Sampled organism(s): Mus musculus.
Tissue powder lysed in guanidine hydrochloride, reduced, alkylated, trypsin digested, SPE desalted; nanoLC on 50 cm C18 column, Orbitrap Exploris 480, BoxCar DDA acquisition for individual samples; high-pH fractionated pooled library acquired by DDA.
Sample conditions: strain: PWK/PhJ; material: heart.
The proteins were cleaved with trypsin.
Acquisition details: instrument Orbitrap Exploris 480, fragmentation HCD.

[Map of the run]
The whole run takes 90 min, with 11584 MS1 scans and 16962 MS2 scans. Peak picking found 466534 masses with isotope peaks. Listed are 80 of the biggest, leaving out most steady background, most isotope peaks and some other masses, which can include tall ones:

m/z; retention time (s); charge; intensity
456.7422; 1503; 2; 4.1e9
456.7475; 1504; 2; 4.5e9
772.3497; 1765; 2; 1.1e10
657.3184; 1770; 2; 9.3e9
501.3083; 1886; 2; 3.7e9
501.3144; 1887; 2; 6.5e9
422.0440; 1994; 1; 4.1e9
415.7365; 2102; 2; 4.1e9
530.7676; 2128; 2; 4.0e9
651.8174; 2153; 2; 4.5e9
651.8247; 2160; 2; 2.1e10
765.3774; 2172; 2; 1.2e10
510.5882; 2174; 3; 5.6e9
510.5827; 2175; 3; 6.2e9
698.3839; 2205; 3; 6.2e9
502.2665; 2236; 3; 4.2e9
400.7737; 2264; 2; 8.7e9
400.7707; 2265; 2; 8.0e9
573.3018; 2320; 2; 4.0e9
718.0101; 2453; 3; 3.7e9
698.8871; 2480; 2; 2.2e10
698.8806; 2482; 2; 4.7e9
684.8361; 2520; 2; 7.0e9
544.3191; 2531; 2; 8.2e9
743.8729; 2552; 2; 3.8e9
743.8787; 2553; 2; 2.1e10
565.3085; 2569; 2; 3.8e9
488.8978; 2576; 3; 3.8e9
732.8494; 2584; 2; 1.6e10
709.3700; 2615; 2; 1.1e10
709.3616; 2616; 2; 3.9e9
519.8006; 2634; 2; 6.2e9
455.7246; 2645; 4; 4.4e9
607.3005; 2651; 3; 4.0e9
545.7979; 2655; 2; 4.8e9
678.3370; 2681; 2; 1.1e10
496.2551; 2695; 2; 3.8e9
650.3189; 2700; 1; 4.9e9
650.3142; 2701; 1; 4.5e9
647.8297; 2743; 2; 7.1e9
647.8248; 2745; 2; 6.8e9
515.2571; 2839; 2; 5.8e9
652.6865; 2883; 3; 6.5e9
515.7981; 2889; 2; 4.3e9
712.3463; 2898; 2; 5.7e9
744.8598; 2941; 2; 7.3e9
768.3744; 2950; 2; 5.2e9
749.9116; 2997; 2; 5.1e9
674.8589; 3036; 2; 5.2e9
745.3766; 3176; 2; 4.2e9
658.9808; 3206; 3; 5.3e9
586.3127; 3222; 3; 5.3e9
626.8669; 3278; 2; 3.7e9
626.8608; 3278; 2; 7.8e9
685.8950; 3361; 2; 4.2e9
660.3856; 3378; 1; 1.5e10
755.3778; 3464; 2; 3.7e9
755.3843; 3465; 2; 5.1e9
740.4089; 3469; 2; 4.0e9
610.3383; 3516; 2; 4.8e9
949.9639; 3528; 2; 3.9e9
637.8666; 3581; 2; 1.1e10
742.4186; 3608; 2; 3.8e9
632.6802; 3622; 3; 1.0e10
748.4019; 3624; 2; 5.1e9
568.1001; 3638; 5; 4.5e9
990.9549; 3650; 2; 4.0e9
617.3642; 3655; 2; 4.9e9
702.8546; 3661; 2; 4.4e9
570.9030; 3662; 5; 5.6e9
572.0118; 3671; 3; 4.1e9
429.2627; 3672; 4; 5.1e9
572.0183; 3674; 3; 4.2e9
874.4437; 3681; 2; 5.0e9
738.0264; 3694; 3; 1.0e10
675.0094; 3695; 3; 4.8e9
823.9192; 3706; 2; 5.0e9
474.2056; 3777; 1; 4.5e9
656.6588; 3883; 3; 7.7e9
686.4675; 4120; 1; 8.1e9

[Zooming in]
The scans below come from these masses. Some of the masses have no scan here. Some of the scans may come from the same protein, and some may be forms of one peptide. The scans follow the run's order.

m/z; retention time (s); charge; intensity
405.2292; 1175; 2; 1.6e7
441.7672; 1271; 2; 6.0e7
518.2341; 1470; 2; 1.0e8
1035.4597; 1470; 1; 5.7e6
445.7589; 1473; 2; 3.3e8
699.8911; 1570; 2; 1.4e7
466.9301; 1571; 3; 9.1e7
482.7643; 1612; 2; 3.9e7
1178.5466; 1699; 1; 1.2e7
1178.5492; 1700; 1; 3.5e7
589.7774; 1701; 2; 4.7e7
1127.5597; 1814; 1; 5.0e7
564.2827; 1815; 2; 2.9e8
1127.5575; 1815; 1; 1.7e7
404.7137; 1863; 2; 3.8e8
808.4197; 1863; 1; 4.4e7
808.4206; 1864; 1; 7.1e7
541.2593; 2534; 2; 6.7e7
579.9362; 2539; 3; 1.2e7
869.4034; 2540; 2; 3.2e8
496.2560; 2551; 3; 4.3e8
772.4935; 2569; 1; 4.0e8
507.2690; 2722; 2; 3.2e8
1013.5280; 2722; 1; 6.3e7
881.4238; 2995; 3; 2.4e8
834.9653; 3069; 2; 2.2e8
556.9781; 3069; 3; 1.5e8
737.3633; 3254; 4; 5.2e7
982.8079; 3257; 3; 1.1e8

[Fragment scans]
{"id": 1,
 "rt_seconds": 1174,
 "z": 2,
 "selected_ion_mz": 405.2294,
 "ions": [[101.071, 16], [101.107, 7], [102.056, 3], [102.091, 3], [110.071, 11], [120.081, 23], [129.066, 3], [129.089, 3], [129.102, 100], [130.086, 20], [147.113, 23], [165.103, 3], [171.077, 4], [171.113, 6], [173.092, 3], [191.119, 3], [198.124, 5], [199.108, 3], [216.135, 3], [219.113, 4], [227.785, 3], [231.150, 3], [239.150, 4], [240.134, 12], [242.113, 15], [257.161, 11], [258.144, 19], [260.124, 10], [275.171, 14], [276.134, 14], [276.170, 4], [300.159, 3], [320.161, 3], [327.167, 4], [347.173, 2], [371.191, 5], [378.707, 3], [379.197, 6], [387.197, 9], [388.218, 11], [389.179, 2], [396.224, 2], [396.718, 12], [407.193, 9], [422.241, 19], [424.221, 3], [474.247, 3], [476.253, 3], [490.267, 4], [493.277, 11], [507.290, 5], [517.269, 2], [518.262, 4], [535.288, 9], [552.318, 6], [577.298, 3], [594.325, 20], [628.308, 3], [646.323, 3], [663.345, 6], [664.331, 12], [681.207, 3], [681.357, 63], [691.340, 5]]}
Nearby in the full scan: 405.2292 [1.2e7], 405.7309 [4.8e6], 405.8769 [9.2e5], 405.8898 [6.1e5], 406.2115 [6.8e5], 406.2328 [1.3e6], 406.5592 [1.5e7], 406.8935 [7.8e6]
Match: KSTAFQK (confident)
Source protein: Myosin-binding protein C, cardiac-type (Mybpc3, O70468)
Assigned peaks:
- 101.071: Imm-Q
- 101.107: a1
- 120.081: Imm-F
- 129.102: y1-H2O
- 130.086: y1-NH3
- 147.113: y1
- 173.092: int. TA
- 191.119: int. AF-CO
- 198.124: b2-H2O
- 199.108: b2-NH3
- 216.135: b2
- 219.113: int. AF
- 242.113: int. STA-H2O
- 257.161: y2-H2O
- 258.144: y2-NH3
- 260.124: int. STA
- 275.171: y2
- 276.134: int. FQ
- 300.159: b3-NH3
- 320.161: int. TAF
- 347.173: int. AFQ
- 371.191: b4-NH3
- 388.218: b4
- 396.224: precursor-H2O^2
- 396.718: precursor-NH3^2
- 407.193: int. STAF
- 422.241: y3
- 476.253: y4-NH3
- 493.277: y4
- 507.290: a5
- 518.262: b5-NH3
- 535.288: b5
- 577.298: y5-NH3
- 594.325: y5
- 646.323: b6-NH3
- 663.345: b6
- 664.331: y6-NH3
- 681.357: y6

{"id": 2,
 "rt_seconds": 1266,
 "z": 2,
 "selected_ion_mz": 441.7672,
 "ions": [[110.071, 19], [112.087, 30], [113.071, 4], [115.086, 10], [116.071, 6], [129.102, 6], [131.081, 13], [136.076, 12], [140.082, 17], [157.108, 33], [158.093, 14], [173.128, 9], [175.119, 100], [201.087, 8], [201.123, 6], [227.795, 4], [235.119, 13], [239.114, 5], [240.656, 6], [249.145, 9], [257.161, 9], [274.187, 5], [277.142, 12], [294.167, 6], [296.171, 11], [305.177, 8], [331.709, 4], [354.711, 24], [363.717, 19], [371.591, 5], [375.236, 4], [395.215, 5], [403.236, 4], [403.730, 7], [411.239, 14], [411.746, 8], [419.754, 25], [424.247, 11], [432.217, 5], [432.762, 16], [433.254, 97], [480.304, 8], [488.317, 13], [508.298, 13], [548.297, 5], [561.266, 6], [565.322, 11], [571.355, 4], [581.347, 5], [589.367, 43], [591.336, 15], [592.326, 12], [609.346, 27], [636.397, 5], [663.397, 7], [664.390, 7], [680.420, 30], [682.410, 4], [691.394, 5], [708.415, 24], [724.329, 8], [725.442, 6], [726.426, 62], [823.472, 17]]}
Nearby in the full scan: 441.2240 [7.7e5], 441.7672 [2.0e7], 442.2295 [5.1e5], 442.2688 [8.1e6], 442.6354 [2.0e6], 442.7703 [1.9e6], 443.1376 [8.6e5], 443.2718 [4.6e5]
Match: RHTLTVR (confident)
Source protein: Myosin-binding protein C, cardiac-type (Mybpc3, O70468)
Assigned peaks:
- 110.071: Imm-H
- 112.087: Imm-R-NH3
- 157.108: y1-H2O
- 158.093: y1-NH3
- 173.128: int. TV-CO
- 175.119: y1
- 201.123: int. TV
- 239.114: int. HT
- 257.161: y2-NH3
- 274.187: y2
- 277.142: b2-NH3
- 294.167: b2
- 296.171: b5-H2O^2
- 305.177: b5^2
- 354.711: b6^2
- 363.717: y6^2
- 375.236: y3
- 395.215: b3
- 432.762: precursor-H2O^2
- 433.254: precursor-NH3^2
- 480.304: a4
- 488.317: y4
- 508.298: b4
- 571.355: y5-H2O
- 589.367: y5
- 591.336: b5-H2O
- 592.326: b5-NH3
- 609.346: b5
- 680.420: a6
- 691.394: b6-NH3
- 708.415: b6
- 726.426: y6

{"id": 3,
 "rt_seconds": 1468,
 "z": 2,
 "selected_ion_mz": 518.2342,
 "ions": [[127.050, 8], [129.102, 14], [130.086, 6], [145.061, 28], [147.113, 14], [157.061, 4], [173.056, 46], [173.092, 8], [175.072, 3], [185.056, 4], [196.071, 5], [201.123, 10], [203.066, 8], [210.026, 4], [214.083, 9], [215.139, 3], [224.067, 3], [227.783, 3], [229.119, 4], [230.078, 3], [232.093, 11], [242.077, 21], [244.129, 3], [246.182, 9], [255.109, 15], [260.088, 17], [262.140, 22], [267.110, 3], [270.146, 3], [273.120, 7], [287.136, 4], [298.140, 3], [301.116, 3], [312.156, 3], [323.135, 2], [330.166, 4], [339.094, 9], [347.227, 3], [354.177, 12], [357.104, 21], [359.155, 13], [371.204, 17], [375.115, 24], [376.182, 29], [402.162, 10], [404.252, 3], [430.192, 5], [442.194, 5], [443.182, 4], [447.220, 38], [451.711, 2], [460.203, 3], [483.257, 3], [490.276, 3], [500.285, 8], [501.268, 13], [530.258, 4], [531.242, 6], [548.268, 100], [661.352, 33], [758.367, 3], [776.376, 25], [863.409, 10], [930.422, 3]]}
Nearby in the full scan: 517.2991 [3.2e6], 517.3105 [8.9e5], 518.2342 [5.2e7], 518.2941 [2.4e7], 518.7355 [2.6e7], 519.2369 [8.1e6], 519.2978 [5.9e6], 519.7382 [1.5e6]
Match: DGSDITANDK (confident)
Source protein: Myosin-binding protein C, cardiac-type (Mybpc3, O70468)
Assigned peaks:
- 129.102: y1-H2O
- 130.086: y1-NH3
- 145.061: a2
- 147.113: y1
- 173.056: b2
- 173.092: int. TA
- 175.072: int. SD-CO
- 185.056: int. SD-H2O
- 201.123: int. DI-CO
- 203.066: int. SD
- 215.139: int. IT
- 229.119: int. DI
- 230.078: int. ND
- 232.093: a3
- 242.077: b3-H2O
- 244.129: y2-H2O
- 260.088: b3
- 262.140: y2
- 287.136: int. TAN
- 301.116: int. AND
- 312.156: int. DIT-H2O
- 330.166: int. DIT
- 357.104: b4-H2O
- 359.155: y3-NH3
- 375.115: b4
- 376.182: y3
- 402.162: int. TAND
- 430.192: y4-NH3
- 447.220: y4
- 451.711: y9-H2O^2
- 530.258: y5-H2O
- 531.242: y5-NH3
- 548.268: y5
- 661.352: y6
- 758.367: y7-H2O
- 776.376: y7
- 863.409: y8

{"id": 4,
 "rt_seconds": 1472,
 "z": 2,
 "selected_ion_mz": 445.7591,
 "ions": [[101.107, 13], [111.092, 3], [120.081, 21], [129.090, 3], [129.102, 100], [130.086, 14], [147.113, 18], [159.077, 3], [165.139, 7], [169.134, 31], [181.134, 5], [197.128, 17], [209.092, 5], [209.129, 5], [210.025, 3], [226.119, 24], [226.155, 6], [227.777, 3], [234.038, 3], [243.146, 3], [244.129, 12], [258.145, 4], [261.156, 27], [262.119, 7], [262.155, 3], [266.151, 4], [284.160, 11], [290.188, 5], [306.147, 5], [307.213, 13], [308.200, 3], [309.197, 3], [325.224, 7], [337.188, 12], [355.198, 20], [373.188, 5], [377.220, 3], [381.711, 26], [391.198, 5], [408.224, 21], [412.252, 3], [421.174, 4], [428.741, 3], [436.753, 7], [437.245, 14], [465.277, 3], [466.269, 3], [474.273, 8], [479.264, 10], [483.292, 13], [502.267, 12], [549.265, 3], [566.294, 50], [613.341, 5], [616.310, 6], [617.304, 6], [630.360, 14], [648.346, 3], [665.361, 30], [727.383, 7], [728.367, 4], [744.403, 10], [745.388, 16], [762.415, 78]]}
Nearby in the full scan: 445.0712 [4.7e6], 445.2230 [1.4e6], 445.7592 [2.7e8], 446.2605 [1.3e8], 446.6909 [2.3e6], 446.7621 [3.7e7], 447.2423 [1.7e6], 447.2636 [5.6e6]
Match: KPVSAFNK (confident)
Source protein: Myosin-binding protein C, cardiac-type (Mybpc3, O70468)
Assigned peaks:
- 101.107: a1
- 120.081: Imm-F
- 129.102: y1-H2O
- 130.086: y1-NH3
- 147.113: y1
- 159.077: int. SA
- 169.134: int. PV-CO
- 197.128: int. PV
- 209.129: b2-NH3
- 226.155: b2
- 243.146: y2-H2O
- 244.129: y2-NH3
- 258.145: int. VSA
- 261.156: y2
- 262.119: int. FN
- 266.151: int. PVS-H2O
- 284.160: int. PVS
- 306.147: int. SAF
- 307.213: b3-H2O
- 308.200: b3-NH3
- 325.224: b3
- 355.198: int. PVSA
- 381.711: y7^2
- 391.198: y3-NH3
- 408.224: y3
- 412.252: b4
- 436.753: precursor-H2O^2
- 437.245: precursor-NH3^2
- 465.277: b5-H2O
- 466.269: b5-NH3
- 479.264: y4
- 483.292: b5
- 502.267: int. PVSAF
- 549.265: y5-NH3
- 566.294: y5
- 616.310: int. PVSAFN
- 630.360: b6
- 665.361: y6
- 727.383: b7-NH3
- 744.403: b7
- 745.388: y7-NH3
- 762.415: y7

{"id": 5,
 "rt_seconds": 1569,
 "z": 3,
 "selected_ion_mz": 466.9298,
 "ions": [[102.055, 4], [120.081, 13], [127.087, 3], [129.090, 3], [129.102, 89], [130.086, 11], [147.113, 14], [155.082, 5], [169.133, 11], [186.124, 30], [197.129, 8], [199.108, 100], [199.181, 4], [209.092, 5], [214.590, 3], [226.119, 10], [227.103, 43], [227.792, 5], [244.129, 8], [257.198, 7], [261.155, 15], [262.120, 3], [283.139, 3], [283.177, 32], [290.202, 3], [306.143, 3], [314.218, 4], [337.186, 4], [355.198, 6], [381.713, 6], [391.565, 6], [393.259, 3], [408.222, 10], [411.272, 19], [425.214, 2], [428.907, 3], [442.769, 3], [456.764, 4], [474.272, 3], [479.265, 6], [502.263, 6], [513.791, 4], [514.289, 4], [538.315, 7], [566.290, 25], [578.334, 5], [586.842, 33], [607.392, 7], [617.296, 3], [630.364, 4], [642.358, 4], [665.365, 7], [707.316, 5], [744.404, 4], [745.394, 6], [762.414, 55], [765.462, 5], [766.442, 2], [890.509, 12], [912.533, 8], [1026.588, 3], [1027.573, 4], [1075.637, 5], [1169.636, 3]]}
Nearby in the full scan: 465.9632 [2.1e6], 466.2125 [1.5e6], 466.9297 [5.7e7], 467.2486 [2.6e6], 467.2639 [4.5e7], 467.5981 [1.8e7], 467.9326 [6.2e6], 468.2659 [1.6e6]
Relative to scan 4, this peptide measures about 508.26 Da heavier. Shared peaks include that scan's y1, y2, y3, y4, y5, y6, y7 and y7^2.
Match: PEPGKKPVSAFNK (confident)
Source protein: Myosin-binding protein C, cardiac-type (Mybpc3, O70468)
Assigned peaks:
- 102.055: Imm-E
- 120.081: Imm-F
- 127.087: int. PG-CO
- 129.102: y1-H2O
- 130.086: y1-NH3
- 147.113: y1
- 155.082: int. PG
- 169.133: int. PV-CO
- 186.124: int. GK
- 197.129: int. PV
- 199.108: a2
- 209.092: b2-H2O
- 227.103: b2
- 244.129: y2-NH3
- 257.198: int. KK
- 261.155: y2
- 262.120: int. FN
- 283.177: int. PGK
- 306.143: b3-H2O
- 314.218: int. GKK
- 355.198: int. PVSA
- 381.713: y7^2
- 391.565: y11^3
- 408.222: y3
- 411.272: int. PGKK
- 479.265: y4
- 502.263: int. PVSAF
- 538.315: y10^2
- 566.290: y5
- 578.334: y11-NH3^2
- 586.842: y11^2
- 607.392: int. PGKKPV
- 642.358: y12-H2O^2
- 665.365: y6
- 744.404: y7-H2O
- 745.394: y7-NH3
- 762.414: y7
- 890.509: y8
- 1075.637: y10

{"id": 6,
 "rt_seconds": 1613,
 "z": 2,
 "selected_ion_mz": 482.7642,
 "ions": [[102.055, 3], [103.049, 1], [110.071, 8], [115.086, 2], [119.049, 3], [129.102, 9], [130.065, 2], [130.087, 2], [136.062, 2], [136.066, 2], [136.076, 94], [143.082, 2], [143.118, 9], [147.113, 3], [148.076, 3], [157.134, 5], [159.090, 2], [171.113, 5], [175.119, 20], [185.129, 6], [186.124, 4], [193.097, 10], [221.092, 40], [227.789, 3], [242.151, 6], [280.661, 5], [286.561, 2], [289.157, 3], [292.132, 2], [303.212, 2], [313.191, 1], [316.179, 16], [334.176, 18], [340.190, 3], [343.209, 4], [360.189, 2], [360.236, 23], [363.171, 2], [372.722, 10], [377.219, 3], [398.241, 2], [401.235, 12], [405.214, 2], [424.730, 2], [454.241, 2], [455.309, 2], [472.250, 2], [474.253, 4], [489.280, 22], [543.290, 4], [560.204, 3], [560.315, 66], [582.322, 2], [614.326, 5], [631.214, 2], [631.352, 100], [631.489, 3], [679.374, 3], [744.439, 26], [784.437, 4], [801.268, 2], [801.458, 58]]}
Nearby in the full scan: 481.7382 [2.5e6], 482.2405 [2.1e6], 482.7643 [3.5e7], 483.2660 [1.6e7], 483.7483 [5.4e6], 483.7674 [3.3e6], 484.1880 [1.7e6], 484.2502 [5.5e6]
Match: YGLAAEGKR (confident)
Source protein: Myosin-binding protein C, cardiac-type (Mybpc3, O70468)
Assigned peaks:
- 102.055: Imm-E
- 115.086: int. AA-CO
- 136.076: Imm-Y
- 143.082: int. AA
- 143.118: int. GL-CO
- 157.134: int. LA-CO
- 171.113: int. GL
- 175.119: y1
- 185.129: int. LA
- 186.124: int. GK
- 193.097: a2
- 221.092: b2
- 242.151: int. GLA
- 280.661: y5^2
- 303.212: y2
- 316.179: y6^2
- 334.176: b3
- 343.209: y3-NH3
- 360.236: y3
- 372.722: y7^2
- 377.219: a4
- 401.235: y8^2
- 405.214: b4
- 472.250: y4-NH3
- 474.253: precursor-NH3^2
- 489.280: y4
- 543.290: y5-NH3
- 560.315: y5
- 614.326: y6-NH3
- 631.352: y6
- 744.439: y7
- 784.437: y8-NH3
- 801.458: y8

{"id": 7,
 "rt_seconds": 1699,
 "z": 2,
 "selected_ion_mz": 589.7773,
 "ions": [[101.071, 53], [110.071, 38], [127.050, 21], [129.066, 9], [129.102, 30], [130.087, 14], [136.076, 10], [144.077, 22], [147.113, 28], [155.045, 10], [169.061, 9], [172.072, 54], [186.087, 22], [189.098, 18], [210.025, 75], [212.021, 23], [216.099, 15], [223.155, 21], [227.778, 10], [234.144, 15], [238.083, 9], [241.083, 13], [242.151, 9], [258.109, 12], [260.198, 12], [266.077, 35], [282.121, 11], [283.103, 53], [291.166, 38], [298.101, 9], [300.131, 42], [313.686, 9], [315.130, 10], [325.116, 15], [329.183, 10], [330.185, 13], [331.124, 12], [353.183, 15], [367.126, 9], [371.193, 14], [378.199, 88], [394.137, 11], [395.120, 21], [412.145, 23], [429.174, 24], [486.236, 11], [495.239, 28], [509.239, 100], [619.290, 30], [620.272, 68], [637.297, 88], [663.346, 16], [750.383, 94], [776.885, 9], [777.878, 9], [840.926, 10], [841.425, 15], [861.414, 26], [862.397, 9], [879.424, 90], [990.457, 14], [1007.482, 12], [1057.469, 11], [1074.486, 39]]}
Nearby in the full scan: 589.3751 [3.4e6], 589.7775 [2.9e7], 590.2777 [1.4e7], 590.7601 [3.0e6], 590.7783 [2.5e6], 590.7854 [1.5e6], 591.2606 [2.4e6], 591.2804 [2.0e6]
Match: NGQEIQMSGSK (confident)
Source protein: Myosin-binding protein C, cardiac-type (Mybpc3, O70468)
Assigned peaks:
- 101.071: Imm-Q
- 129.102: y1-H2O
- 130.087: y1-NH3
- 144.077: a2
- 147.113: y1
- 155.045: b2-NH3
- 172.072: b2
- 186.087: int. GQ
- 234.144: y2
- 242.151: int. IQ
- 258.109: int. QE
- 282.121: b3-H2O
- 283.103: b3-NH3
- 291.166: y3
- 300.131: b3
- 315.130: int. GQE
- 353.183: int. QEI-H2O
- 371.193: int. QEI
- 378.199: y4
- 412.145: b4-NH3
- 429.174: b4
- 495.239: y9-H2O^2
- 509.239: y5
- 619.290: y6-H2O
- 620.272: y6-NH3
- 637.297: y6
- 750.383: y7
- 861.414: y8-H2O
- 862.397: y8-NH3
- 879.424: y8
- 990.457: y9-NH3
- 1007.482: y9

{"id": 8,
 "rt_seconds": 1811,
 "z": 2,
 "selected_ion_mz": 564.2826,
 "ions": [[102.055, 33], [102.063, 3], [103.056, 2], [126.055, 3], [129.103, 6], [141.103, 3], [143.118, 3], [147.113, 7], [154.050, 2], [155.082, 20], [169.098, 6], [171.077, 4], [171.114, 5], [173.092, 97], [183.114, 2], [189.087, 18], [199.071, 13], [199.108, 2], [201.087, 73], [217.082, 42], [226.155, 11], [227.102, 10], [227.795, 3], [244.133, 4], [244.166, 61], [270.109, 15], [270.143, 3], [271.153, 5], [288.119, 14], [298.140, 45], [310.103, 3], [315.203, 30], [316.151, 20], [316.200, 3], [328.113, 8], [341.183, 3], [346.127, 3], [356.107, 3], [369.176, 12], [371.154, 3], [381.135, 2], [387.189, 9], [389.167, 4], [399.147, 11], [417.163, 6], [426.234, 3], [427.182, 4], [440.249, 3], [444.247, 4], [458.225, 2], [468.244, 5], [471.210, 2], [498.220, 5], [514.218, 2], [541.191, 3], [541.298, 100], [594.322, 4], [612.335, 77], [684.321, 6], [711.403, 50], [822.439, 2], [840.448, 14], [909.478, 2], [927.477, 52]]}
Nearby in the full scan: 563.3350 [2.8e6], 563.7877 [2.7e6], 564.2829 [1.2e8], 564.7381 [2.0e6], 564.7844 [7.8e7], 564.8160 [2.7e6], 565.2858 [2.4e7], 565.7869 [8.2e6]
Match: AESEVAPEAPK (confident)
Source protein: a variant or close relative of Myosin-binding protein C, cardiac-type (Mybpc3, O70468)
Assigned peaks:
- 102.055: Imm-E
- 129.103: y1-H2O
- 141.103: int. AP-CO
- 143.118: int. VA-CO
- 147.113: y1
- 169.098: int. AP
- 171.114: int. VA
- 173.092: a2
- 189.087: int. ES-CO
- 199.071: int. ES-H2O
- 199.108: int. PE-CO
- 201.087: b2
- 217.082: int. ES
- 226.155: y2-H2O
- 227.102: int. PE
- 244.166: y2
- 270.109: b3-H2O
- 271.153: y5^2
- 288.119: b3
- 298.140: int. APE
- 315.203: y3
- 316.151: int. SEV
- 328.113: int. ESE-H2O
- 346.127: int. ESE
- 369.176: int. APEA
- 387.189: int. SEVA
- 389.167: a4
- 399.147: b4-H2O
- 417.163: b4
- 426.234: y4-H2O
- 444.247: y4
- 498.220: b5-H2O
- 541.298: y5
- 594.322: y6-H2O
- 612.335: y6
- 684.321: b7
- 711.403: y7
- 822.439: y8-H2O
- 840.448: y8
- 927.477: y9

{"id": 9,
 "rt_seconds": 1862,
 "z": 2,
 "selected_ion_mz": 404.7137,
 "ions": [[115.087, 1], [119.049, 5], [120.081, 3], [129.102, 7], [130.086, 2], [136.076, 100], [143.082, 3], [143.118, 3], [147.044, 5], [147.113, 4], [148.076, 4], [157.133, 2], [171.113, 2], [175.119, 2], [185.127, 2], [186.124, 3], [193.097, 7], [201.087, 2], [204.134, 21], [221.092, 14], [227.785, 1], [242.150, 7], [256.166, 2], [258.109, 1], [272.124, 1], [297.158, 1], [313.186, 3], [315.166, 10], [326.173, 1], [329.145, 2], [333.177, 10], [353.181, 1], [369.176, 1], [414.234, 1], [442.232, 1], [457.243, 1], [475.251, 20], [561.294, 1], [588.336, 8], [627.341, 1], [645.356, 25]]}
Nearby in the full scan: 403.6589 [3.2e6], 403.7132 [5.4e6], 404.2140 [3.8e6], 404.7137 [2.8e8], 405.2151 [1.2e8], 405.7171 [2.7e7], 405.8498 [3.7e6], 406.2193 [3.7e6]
Against scan 6, the neutral mass is about 156.10 Da lighter. Shared peaks include that scan's b2. Shifted by that mass: scan 6's y2 to 147.113 (y1 here), y3 to 204.134 (y2 here), y4 to 333.177 (y3 here), y6 to 475.251 (y5 here), y7 to 588.336 (y6 here).
Match: YGLAAEGK (confident)
Source protein: Myosin-binding protein C, cardiac-type (Mybpc3, O70468)
Assigned peaks:
- 115.087: int. AA-CO
- 129.102: y1-H2O
- 130.086: y1-NH3
- 136.076: Imm-Y
- 143.082: int. AA
- 143.118: int. GL-CO
- 147.113: y1
- 157.133: int. LA-CO
- 171.113: int. GL
- 185.127: int. LA
- 186.124: y2-H2O
- 193.097: a2
- 201.087: int. AE
- 204.134: y2
- 221.092: b2
- 242.150: int. GLA
- 256.166: int. LAA
- 258.109: int. AEG
- 272.124: int. AAE
- 313.186: int. GLAA
- 315.166: y3-H2O
- 329.145: int. AAEG
- 333.177: y3
- 457.243: y5-H2O
- 475.251: y5
- 588.336: y6
- 627.341: y7-H2O
- 645.356: y7

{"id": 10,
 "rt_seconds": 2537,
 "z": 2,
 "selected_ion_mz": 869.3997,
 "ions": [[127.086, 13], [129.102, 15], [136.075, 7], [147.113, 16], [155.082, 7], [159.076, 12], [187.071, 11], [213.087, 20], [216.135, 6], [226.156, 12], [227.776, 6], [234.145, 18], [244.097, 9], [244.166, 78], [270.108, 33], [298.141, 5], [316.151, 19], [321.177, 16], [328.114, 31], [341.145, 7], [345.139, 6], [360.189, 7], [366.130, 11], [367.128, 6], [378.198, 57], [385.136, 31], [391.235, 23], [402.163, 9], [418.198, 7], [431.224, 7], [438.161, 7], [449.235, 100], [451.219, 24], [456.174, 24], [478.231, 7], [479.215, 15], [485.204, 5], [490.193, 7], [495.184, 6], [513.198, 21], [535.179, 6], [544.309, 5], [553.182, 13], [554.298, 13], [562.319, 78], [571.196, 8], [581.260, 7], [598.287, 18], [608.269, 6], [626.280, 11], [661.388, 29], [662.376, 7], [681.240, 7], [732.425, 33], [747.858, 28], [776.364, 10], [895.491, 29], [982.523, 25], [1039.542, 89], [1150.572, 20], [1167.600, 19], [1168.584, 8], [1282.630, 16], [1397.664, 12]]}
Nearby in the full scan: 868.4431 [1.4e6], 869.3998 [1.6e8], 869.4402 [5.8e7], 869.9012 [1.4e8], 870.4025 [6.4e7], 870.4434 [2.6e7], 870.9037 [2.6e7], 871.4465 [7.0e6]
Match: DAGPDDQGSYAVIAGSSK (confident)
Source protein: a variant or close relative of Myosin-binding protein C, cardiac-type (Mybpc3, O70468)
Assigned peaks:
- 127.086: int. GP-CO
- 129.102: y1-H2O
- 136.075: Imm-Y
- 147.113: y1
- 155.082: int. GP
- 159.076: a2
- 187.071: b2
- 213.087: int. PD
- 216.135: y2-H2O
- 234.145: y2
- 270.108: int. GPD
- 321.177: y3
- 328.114: int. PDD
- 341.145: b4
- 360.189: y4-H2O
- 378.198: y4
- 385.136: int. GPDD
- 431.224: y5-H2O
- 438.161: b5-H2O
- 449.235: y5
- 456.174: b5
- 513.198: int. PDDQG
- 544.309: y6-H2O
- 562.319: y6
- 571.196: b6
- 661.388: y7
- 732.425: y8
- 747.858: y15^2
- 776.364: y16^2
- 895.491: y9
- 982.523: y10
- 1039.542: y11
- 1150.572: y12-NH3
- 1167.600: y12
- 1282.630: y13
- 1397.664: y14

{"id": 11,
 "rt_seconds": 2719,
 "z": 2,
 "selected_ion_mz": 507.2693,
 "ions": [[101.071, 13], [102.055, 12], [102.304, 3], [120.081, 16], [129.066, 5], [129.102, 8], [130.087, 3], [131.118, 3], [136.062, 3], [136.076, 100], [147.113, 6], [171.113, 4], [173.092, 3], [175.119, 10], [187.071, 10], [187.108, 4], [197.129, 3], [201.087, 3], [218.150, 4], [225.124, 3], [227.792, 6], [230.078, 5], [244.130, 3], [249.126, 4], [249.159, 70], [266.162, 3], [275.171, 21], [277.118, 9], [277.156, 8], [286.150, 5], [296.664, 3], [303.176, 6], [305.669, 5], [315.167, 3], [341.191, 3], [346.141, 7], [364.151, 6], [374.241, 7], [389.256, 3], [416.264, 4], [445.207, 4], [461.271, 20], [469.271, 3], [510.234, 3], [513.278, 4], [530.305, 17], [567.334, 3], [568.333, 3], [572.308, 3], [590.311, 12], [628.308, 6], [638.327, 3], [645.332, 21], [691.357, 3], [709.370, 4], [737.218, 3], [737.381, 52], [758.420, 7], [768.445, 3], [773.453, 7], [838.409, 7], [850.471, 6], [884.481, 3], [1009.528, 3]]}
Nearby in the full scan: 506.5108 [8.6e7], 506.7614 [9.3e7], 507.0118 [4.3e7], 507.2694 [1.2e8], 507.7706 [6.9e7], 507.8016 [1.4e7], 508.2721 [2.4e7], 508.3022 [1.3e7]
Match: YIFESVGAK (confident)
Source protein: Myosin-binding protein C, cardiac-type (Mybpc3, O70468)
Assigned peaks:
- 101.071: int. GA-CO
- 102.055: Imm-E
- 120.081: Imm-F
- 129.066: int. GA
- 129.102: y1-H2O
- 130.087: y1-NH3
- 136.076: Imm-Y
- 147.113: y1
- 187.108: int. SV
- 218.150: y2
- 244.130: int. SVG
- 249.126: int. FE-CO
- 249.159: a2
- 275.171: y3
- 277.118: int. FE
- 277.156: b2
- 315.167: int. SVGA
- 346.141: int. FES-H2O
- 364.151: int. FES
- 374.241: y4
- 461.271: y5
- 572.308: y6-H2O
- 590.311: y6
- 737.381: y7
- 850.471: y8
Likely interfering peptide: KHADSVAELGEQIDNLQR, charge 4, m/z 506.51; its peaks: y1 175.119, b2 266.162, y2 303.176, y3 416.264, y4 530.305, b6 638.327, y5 645.332, y6 758.420, b8 838.409

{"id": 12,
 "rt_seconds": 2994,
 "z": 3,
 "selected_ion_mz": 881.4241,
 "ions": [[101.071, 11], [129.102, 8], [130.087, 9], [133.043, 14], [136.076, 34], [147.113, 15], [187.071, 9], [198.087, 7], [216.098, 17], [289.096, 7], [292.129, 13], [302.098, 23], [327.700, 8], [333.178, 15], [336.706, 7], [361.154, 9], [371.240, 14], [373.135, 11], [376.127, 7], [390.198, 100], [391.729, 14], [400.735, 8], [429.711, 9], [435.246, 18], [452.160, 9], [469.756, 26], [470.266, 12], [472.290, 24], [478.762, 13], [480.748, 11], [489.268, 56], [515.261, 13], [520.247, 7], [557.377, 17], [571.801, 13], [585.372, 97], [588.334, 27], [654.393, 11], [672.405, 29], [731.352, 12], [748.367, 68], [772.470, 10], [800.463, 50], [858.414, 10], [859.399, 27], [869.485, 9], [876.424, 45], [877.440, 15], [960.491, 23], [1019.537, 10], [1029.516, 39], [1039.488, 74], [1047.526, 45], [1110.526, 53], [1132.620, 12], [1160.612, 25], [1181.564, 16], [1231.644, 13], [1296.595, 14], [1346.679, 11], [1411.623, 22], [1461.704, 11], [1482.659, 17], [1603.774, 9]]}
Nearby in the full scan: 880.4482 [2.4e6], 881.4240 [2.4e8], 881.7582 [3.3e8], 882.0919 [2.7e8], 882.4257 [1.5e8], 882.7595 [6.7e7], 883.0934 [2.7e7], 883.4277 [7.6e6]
Match: RTLTISQC[+57.0215]SLADDAAYQC[+57.0215]VVGGEK (confident)
Source protein: Myosin-binding protein C, cardiac-type (Mybpc3, O70468)
Assigned peaks:
- 101.071: Imm-Q
- 129.102: y1-H2O
- 130.087: y1-NH3
- 133.043: Imm-C(cam)
- 136.076: Imm-Y
- 147.113: y1
- 187.071: int. AD
- 198.087: int. SQ-H2O
- 216.098: int. SQ
- 289.096: int. QC[+57.0215]
- 292.129: int. YQ
- 302.098: int. ADD
- 327.700: b6-H2O^2
- 333.178: y3
- 336.706: b6^2
- 361.154: int. C[+57.0215]SL
- 371.240: b3
- 373.135: int. ADDA
- 376.127: int. SQC[+57.0215]
- 390.198: y4
- 391.729: b7-H2O^2
- 400.735: b7^2
- 429.711: y8-H2O^2
- 452.160: int. YQC[+57.0215]
- 472.290: b4
- 480.748: b8^2
- 489.268: y5
- 515.261: b9-H2O^2
- 520.247: y9^2
- 557.377: a5
- 571.801: b10-H2O^2
- 585.372: b5
- 588.334: y6
- 654.393: b6-H2O
- 672.405: b6
- 731.352: b13^2
- 748.367: y7
- 772.470: a7
- 800.463: b7
- 858.414: y8-H2O
- 859.399: y8-NH3
- 876.424: y8
- 960.491: b8
- 1019.537: a9
- 1029.516: b9-H2O
- 1039.488: y9
- 1047.526: b9
- 1110.526: y10
- 1132.620: a10
- 1160.612: b10
- 1181.564: y11
- 1231.644: b11
- 1296.595: y12
- 1346.679: b12
- 1411.623: y13
- 1461.704: b13
- 1482.659: y14
- 1603.774: b15

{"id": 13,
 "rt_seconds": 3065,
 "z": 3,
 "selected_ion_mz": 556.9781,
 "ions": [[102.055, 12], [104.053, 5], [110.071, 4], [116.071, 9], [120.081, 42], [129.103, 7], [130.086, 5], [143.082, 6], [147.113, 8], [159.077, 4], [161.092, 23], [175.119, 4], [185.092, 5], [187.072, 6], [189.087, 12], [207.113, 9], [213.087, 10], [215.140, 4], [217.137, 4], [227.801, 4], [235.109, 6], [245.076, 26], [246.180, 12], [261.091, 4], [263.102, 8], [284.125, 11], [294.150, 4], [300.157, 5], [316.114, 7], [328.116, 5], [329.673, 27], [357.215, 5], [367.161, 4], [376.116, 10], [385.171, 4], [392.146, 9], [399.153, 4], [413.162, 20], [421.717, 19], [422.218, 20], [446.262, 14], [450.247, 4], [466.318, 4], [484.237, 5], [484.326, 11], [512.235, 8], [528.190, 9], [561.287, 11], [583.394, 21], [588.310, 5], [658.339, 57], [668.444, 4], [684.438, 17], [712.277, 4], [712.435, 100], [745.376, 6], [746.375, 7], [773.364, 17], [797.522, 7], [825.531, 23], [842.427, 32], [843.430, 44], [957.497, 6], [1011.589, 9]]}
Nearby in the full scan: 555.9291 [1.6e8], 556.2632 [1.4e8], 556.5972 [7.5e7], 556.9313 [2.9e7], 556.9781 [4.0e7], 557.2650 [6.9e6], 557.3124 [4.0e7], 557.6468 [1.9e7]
Match: IRLTVELADPDAEVK (confident)
Source protein: Myosin-binding protein C, cardiac-type (Mybpc3, O70468)
Assigned peaks:
- 102.055: Imm-E
- 129.103: y1-H2O
- 130.086: y1-NH3
- 147.113: y1
- 159.077: int. AD-CO
- 185.092: int. DP-CO
- 187.072: int. AD
- 213.087: int. DP
- 215.140: int. LT
- 246.180: y2
- 284.125: int. ADP
- 300.157: int. LAD
- 316.114: int. DAE
- 328.116: int. DPD
- 329.673: y6^2
- 357.215: y3-H2O
- 399.153: int. ADPD
- 446.262: y4
- 466.318: b4-H2O
- 484.326: b4
- 512.235: int. PDAEV
- 561.287: y5
- 583.394: b5
- 658.339: y6
- 684.438: a6
- 712.435: b6
- 773.364: y7
- 797.522: a7
- 825.531: b7
- 957.497: y9
- 1011.589: b9

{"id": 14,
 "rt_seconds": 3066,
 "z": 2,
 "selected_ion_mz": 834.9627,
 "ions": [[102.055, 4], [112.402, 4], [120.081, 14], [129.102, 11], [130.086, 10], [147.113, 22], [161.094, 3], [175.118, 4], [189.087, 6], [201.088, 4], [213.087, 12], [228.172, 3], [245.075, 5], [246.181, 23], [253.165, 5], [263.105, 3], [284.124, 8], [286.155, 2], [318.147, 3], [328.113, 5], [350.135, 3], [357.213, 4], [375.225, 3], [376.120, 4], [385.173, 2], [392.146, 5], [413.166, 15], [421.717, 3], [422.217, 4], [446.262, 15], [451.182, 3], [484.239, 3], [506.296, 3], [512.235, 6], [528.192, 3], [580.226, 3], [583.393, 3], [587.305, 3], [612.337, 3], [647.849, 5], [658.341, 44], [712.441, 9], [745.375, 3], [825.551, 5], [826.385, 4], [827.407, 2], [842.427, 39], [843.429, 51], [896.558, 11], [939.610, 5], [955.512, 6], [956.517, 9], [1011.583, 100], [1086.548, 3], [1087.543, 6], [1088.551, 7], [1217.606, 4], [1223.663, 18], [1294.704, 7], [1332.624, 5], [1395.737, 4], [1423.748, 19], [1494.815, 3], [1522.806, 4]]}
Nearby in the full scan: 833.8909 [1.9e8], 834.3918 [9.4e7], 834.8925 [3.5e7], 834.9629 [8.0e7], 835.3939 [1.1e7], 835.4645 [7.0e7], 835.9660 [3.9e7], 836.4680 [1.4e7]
The same neutral mass as scan 13, in a different charge state and at about the same time. The peaks in common include that scan's b5, b6, b9, y1, y2, y4 and y6.
Match: IRLTVELADPDAEVK (confident)
Source protein: Myosin-binding protein C, cardiac-type (Mybpc3, O70468)
Assigned peaks:
- 102.055: Imm-E
- 129.102: y1-H2O
- 130.086: y1-NH3
- 147.113: y1
- 201.088: int. AE
- 213.087: int. DP
- 228.172: y2-H2O
- 246.181: y2
- 253.165: b2-NH3
- 284.124: int. ADP
- 328.113: int. DPD
- 357.213: y3-H2O
- 375.225: y3
- 413.166: int. PDAE
- 446.262: y4
- 506.296: b9^2
- 512.235: int. PDAEV
- 583.393: b5
- 612.337: b11^2
- 647.849: b12^2
- 658.341: y6
- 712.441: b6
- 896.558: b8
- 1011.583: b9
- 1223.663: b11
- 1294.704: b12
- 1423.748: b13
- 1494.815: a14
- 1522.806: b14

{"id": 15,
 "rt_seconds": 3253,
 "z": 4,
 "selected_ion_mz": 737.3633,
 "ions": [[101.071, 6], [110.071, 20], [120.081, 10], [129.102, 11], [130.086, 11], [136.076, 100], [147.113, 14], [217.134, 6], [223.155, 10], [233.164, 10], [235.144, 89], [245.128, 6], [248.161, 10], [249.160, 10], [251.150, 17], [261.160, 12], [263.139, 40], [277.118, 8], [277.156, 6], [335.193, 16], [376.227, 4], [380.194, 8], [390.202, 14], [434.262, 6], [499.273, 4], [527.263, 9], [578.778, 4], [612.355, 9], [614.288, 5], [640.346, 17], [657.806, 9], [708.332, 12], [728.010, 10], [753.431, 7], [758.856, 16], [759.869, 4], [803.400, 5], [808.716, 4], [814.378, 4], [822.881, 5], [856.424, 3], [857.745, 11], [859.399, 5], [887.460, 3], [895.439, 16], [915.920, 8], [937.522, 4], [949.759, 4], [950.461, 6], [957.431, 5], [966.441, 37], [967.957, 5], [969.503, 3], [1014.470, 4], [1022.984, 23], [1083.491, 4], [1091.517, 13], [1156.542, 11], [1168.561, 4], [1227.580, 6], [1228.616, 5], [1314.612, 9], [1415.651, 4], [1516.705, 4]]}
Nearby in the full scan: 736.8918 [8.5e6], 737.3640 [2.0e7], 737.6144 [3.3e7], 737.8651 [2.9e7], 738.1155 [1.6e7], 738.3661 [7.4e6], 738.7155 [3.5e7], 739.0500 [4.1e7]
Match: VYLFELHITDAQTTSAGGYRC[+57.0215]EVSTK (confident)
Source protein: Myosin-binding protein C, cardiac-type (Mybpc3, O70468)
Assigned peaks:
- 101.071: Imm-Q
- 110.071: Imm-H
- 120.081: Imm-F
- 129.102: y1-H2O
- 130.086: y1-NH3
- 136.076: Imm-Y
- 147.113: y1
- 223.155: int. LH-CO
- 233.164: int. LF-CO
- 235.144: a2
- 245.128: b2-H2O
- 248.161: y2
- 249.160: int. YL-CO
- 251.150: int. LH
- 261.160: int. LF
- 263.139: b2
- 277.118: int. FE
- 277.156: int. YL
- 335.193: y3
- 376.227: b3
- 380.194: int. ELH
- 390.202: int. LFE
- 434.262: y4
- 499.273: b8-H2O^2
- 527.263: int. FELH
- 578.778: y10^2
- 614.288: y11^2
- 657.806: y12^2
- 708.332: y13^2
- 728.010: y20^3
- 758.856: y14^2
- 808.716: y22^3
- 814.378: y15-NH3^2
- 822.881: y15^2
- 857.745: y23^3
- 895.439: y24^3
- 915.920: y17^2
- 957.431: y18-H2O^2
- 966.441: y18^2
- 1014.470: y19-NH3^2
- 1022.984: y19^2
- 1091.517: y20^2
- 1156.542: y10
- 1227.580: y11
- 1314.612: y12
- 1415.651: y13
- 1516.705: y14

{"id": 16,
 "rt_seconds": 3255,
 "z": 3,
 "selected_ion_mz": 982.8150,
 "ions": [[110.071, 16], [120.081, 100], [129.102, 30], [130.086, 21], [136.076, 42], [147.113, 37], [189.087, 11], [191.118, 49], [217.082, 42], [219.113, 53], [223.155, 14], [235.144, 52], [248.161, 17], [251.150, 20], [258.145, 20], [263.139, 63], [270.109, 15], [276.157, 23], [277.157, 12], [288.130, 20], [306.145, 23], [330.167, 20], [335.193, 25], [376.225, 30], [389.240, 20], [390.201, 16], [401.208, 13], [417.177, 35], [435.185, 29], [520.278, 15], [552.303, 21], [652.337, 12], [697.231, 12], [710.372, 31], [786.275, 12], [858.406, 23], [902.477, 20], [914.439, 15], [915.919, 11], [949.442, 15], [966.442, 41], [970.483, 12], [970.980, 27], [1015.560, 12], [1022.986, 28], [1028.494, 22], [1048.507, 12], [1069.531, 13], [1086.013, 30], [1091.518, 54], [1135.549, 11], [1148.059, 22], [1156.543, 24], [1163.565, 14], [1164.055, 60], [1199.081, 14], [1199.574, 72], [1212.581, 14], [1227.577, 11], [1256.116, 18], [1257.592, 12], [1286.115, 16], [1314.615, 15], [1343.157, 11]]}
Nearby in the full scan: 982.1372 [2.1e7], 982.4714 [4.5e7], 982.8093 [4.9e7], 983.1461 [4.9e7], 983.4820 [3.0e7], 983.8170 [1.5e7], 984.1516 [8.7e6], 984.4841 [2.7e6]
The same neutral mass as scan 15, at another charge and at about the same time. Recurring here: that scan's y3, y10, y11, y12, y17^2, y18^2, y19^2 and y20^2.
Match: VYLFELHITDAQTTSAGGYRC[+57.0215]EVSTK (confident)
Source protein: Myosin-binding protein C, cardiac-type (Mybpc3, O70468)
Assigned peaks:
- 110.071: Imm-H
- 120.081: Imm-F
- 129.102: y1-H2O
- 130.086: y1-NH3
- 136.076: Imm-Y
- 147.113: y1
- 189.087: int. TS
- 217.082: int. TD
- 223.155: int. LH-CO
- 235.144: a2
- 248.161: y2
- 251.150: int. LH
- 263.139: b2
- 277.157: int. YL
- 330.167: int. ITD
- 335.193: y3
- 376.225: b3
- 390.201: int. LFE
- 652.337: b5
- 858.406: y16^2
- 902.477: b7
- 915.919: y17^2
- 966.442: y18^2
- 1015.560: b8
- 1022.986: y19^2
- 1091.518: y20^2
- 1148.059: y21^2
- 1156.543: y10
- 1212.581: y22^2
- 1227.577: y11
- 1286.115: y23^2
- 1314.615: y12

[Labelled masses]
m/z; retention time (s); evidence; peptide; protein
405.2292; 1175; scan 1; KSTAFQK; Mybpc3
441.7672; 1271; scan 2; RHTLTVR; Mybpc3
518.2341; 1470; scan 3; DGSDITANDK; Mybpc3
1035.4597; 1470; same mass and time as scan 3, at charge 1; DGSDITANDK; Mybpc3
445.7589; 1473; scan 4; KPVSAFNK; Mybpc3
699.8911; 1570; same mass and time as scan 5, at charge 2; PEPGKKPVSAFNK; Mybpc3
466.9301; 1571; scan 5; PEPGKKPVSAFNK; Mybpc3
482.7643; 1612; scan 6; YGLAAEGKR; Mybpc3
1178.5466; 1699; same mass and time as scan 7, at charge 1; NGQEIQMSGSK; Mybpc3
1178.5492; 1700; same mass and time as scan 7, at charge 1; NGQEIQMSGSK; Mybpc3
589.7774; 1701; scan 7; NGQEIQMSGSK; Mybpc3
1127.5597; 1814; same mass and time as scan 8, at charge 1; AESEVAPEAPK; a variant or close relative of Mybpc3
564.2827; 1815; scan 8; AESEVAPEAPK; a variant or close relative of Mybpc3
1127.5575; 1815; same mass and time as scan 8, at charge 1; AESEVAPEAPK; a variant or close relative of Mybpc3
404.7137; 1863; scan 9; YGLAAEGK; Mybpc3
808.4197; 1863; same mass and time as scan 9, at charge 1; YGLAAEGK; Mybpc3
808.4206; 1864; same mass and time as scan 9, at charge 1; YGLAAEGK; Mybpc3
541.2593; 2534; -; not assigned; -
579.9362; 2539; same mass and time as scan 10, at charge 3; DAGPDDQGSYAVIAGSSK; a variant or close relative of Mybpc3
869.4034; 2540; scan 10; DAGPDDQGSYAVIAGSSK; a variant or close relative of Mybpc3
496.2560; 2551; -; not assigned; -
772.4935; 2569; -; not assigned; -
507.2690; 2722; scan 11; YIFESVGAK; Mybpc3
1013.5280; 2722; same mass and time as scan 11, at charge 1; YIFESVGAK; Mybpc3
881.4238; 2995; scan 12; RTLTISQC[+57.0215]SLADDAAYQC[+57.0215]VVGGEK; Mybpc3
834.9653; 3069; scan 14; IRLTVELADPDAEVK; Mybpc3
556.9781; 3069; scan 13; IRLTVELADPDAEVK; Mybpc3
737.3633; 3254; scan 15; VYLFELHITDAQTTSAGGYRC[+57.0215]EVSTK; Mybpc3
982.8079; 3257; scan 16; VYLFELHITDAQTTSAGGYRC[+57.0215]EVSTK; Mybpc3

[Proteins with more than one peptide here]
- Scans 1, 2, 3, 4, 5, 6, 7, 8, 9, 10, 11, 12, 13, 14, 15 and 16: 14 peptides of Myosin-binding protein C, cardiac-type (Mybpc3, O70468) or of its close relatives.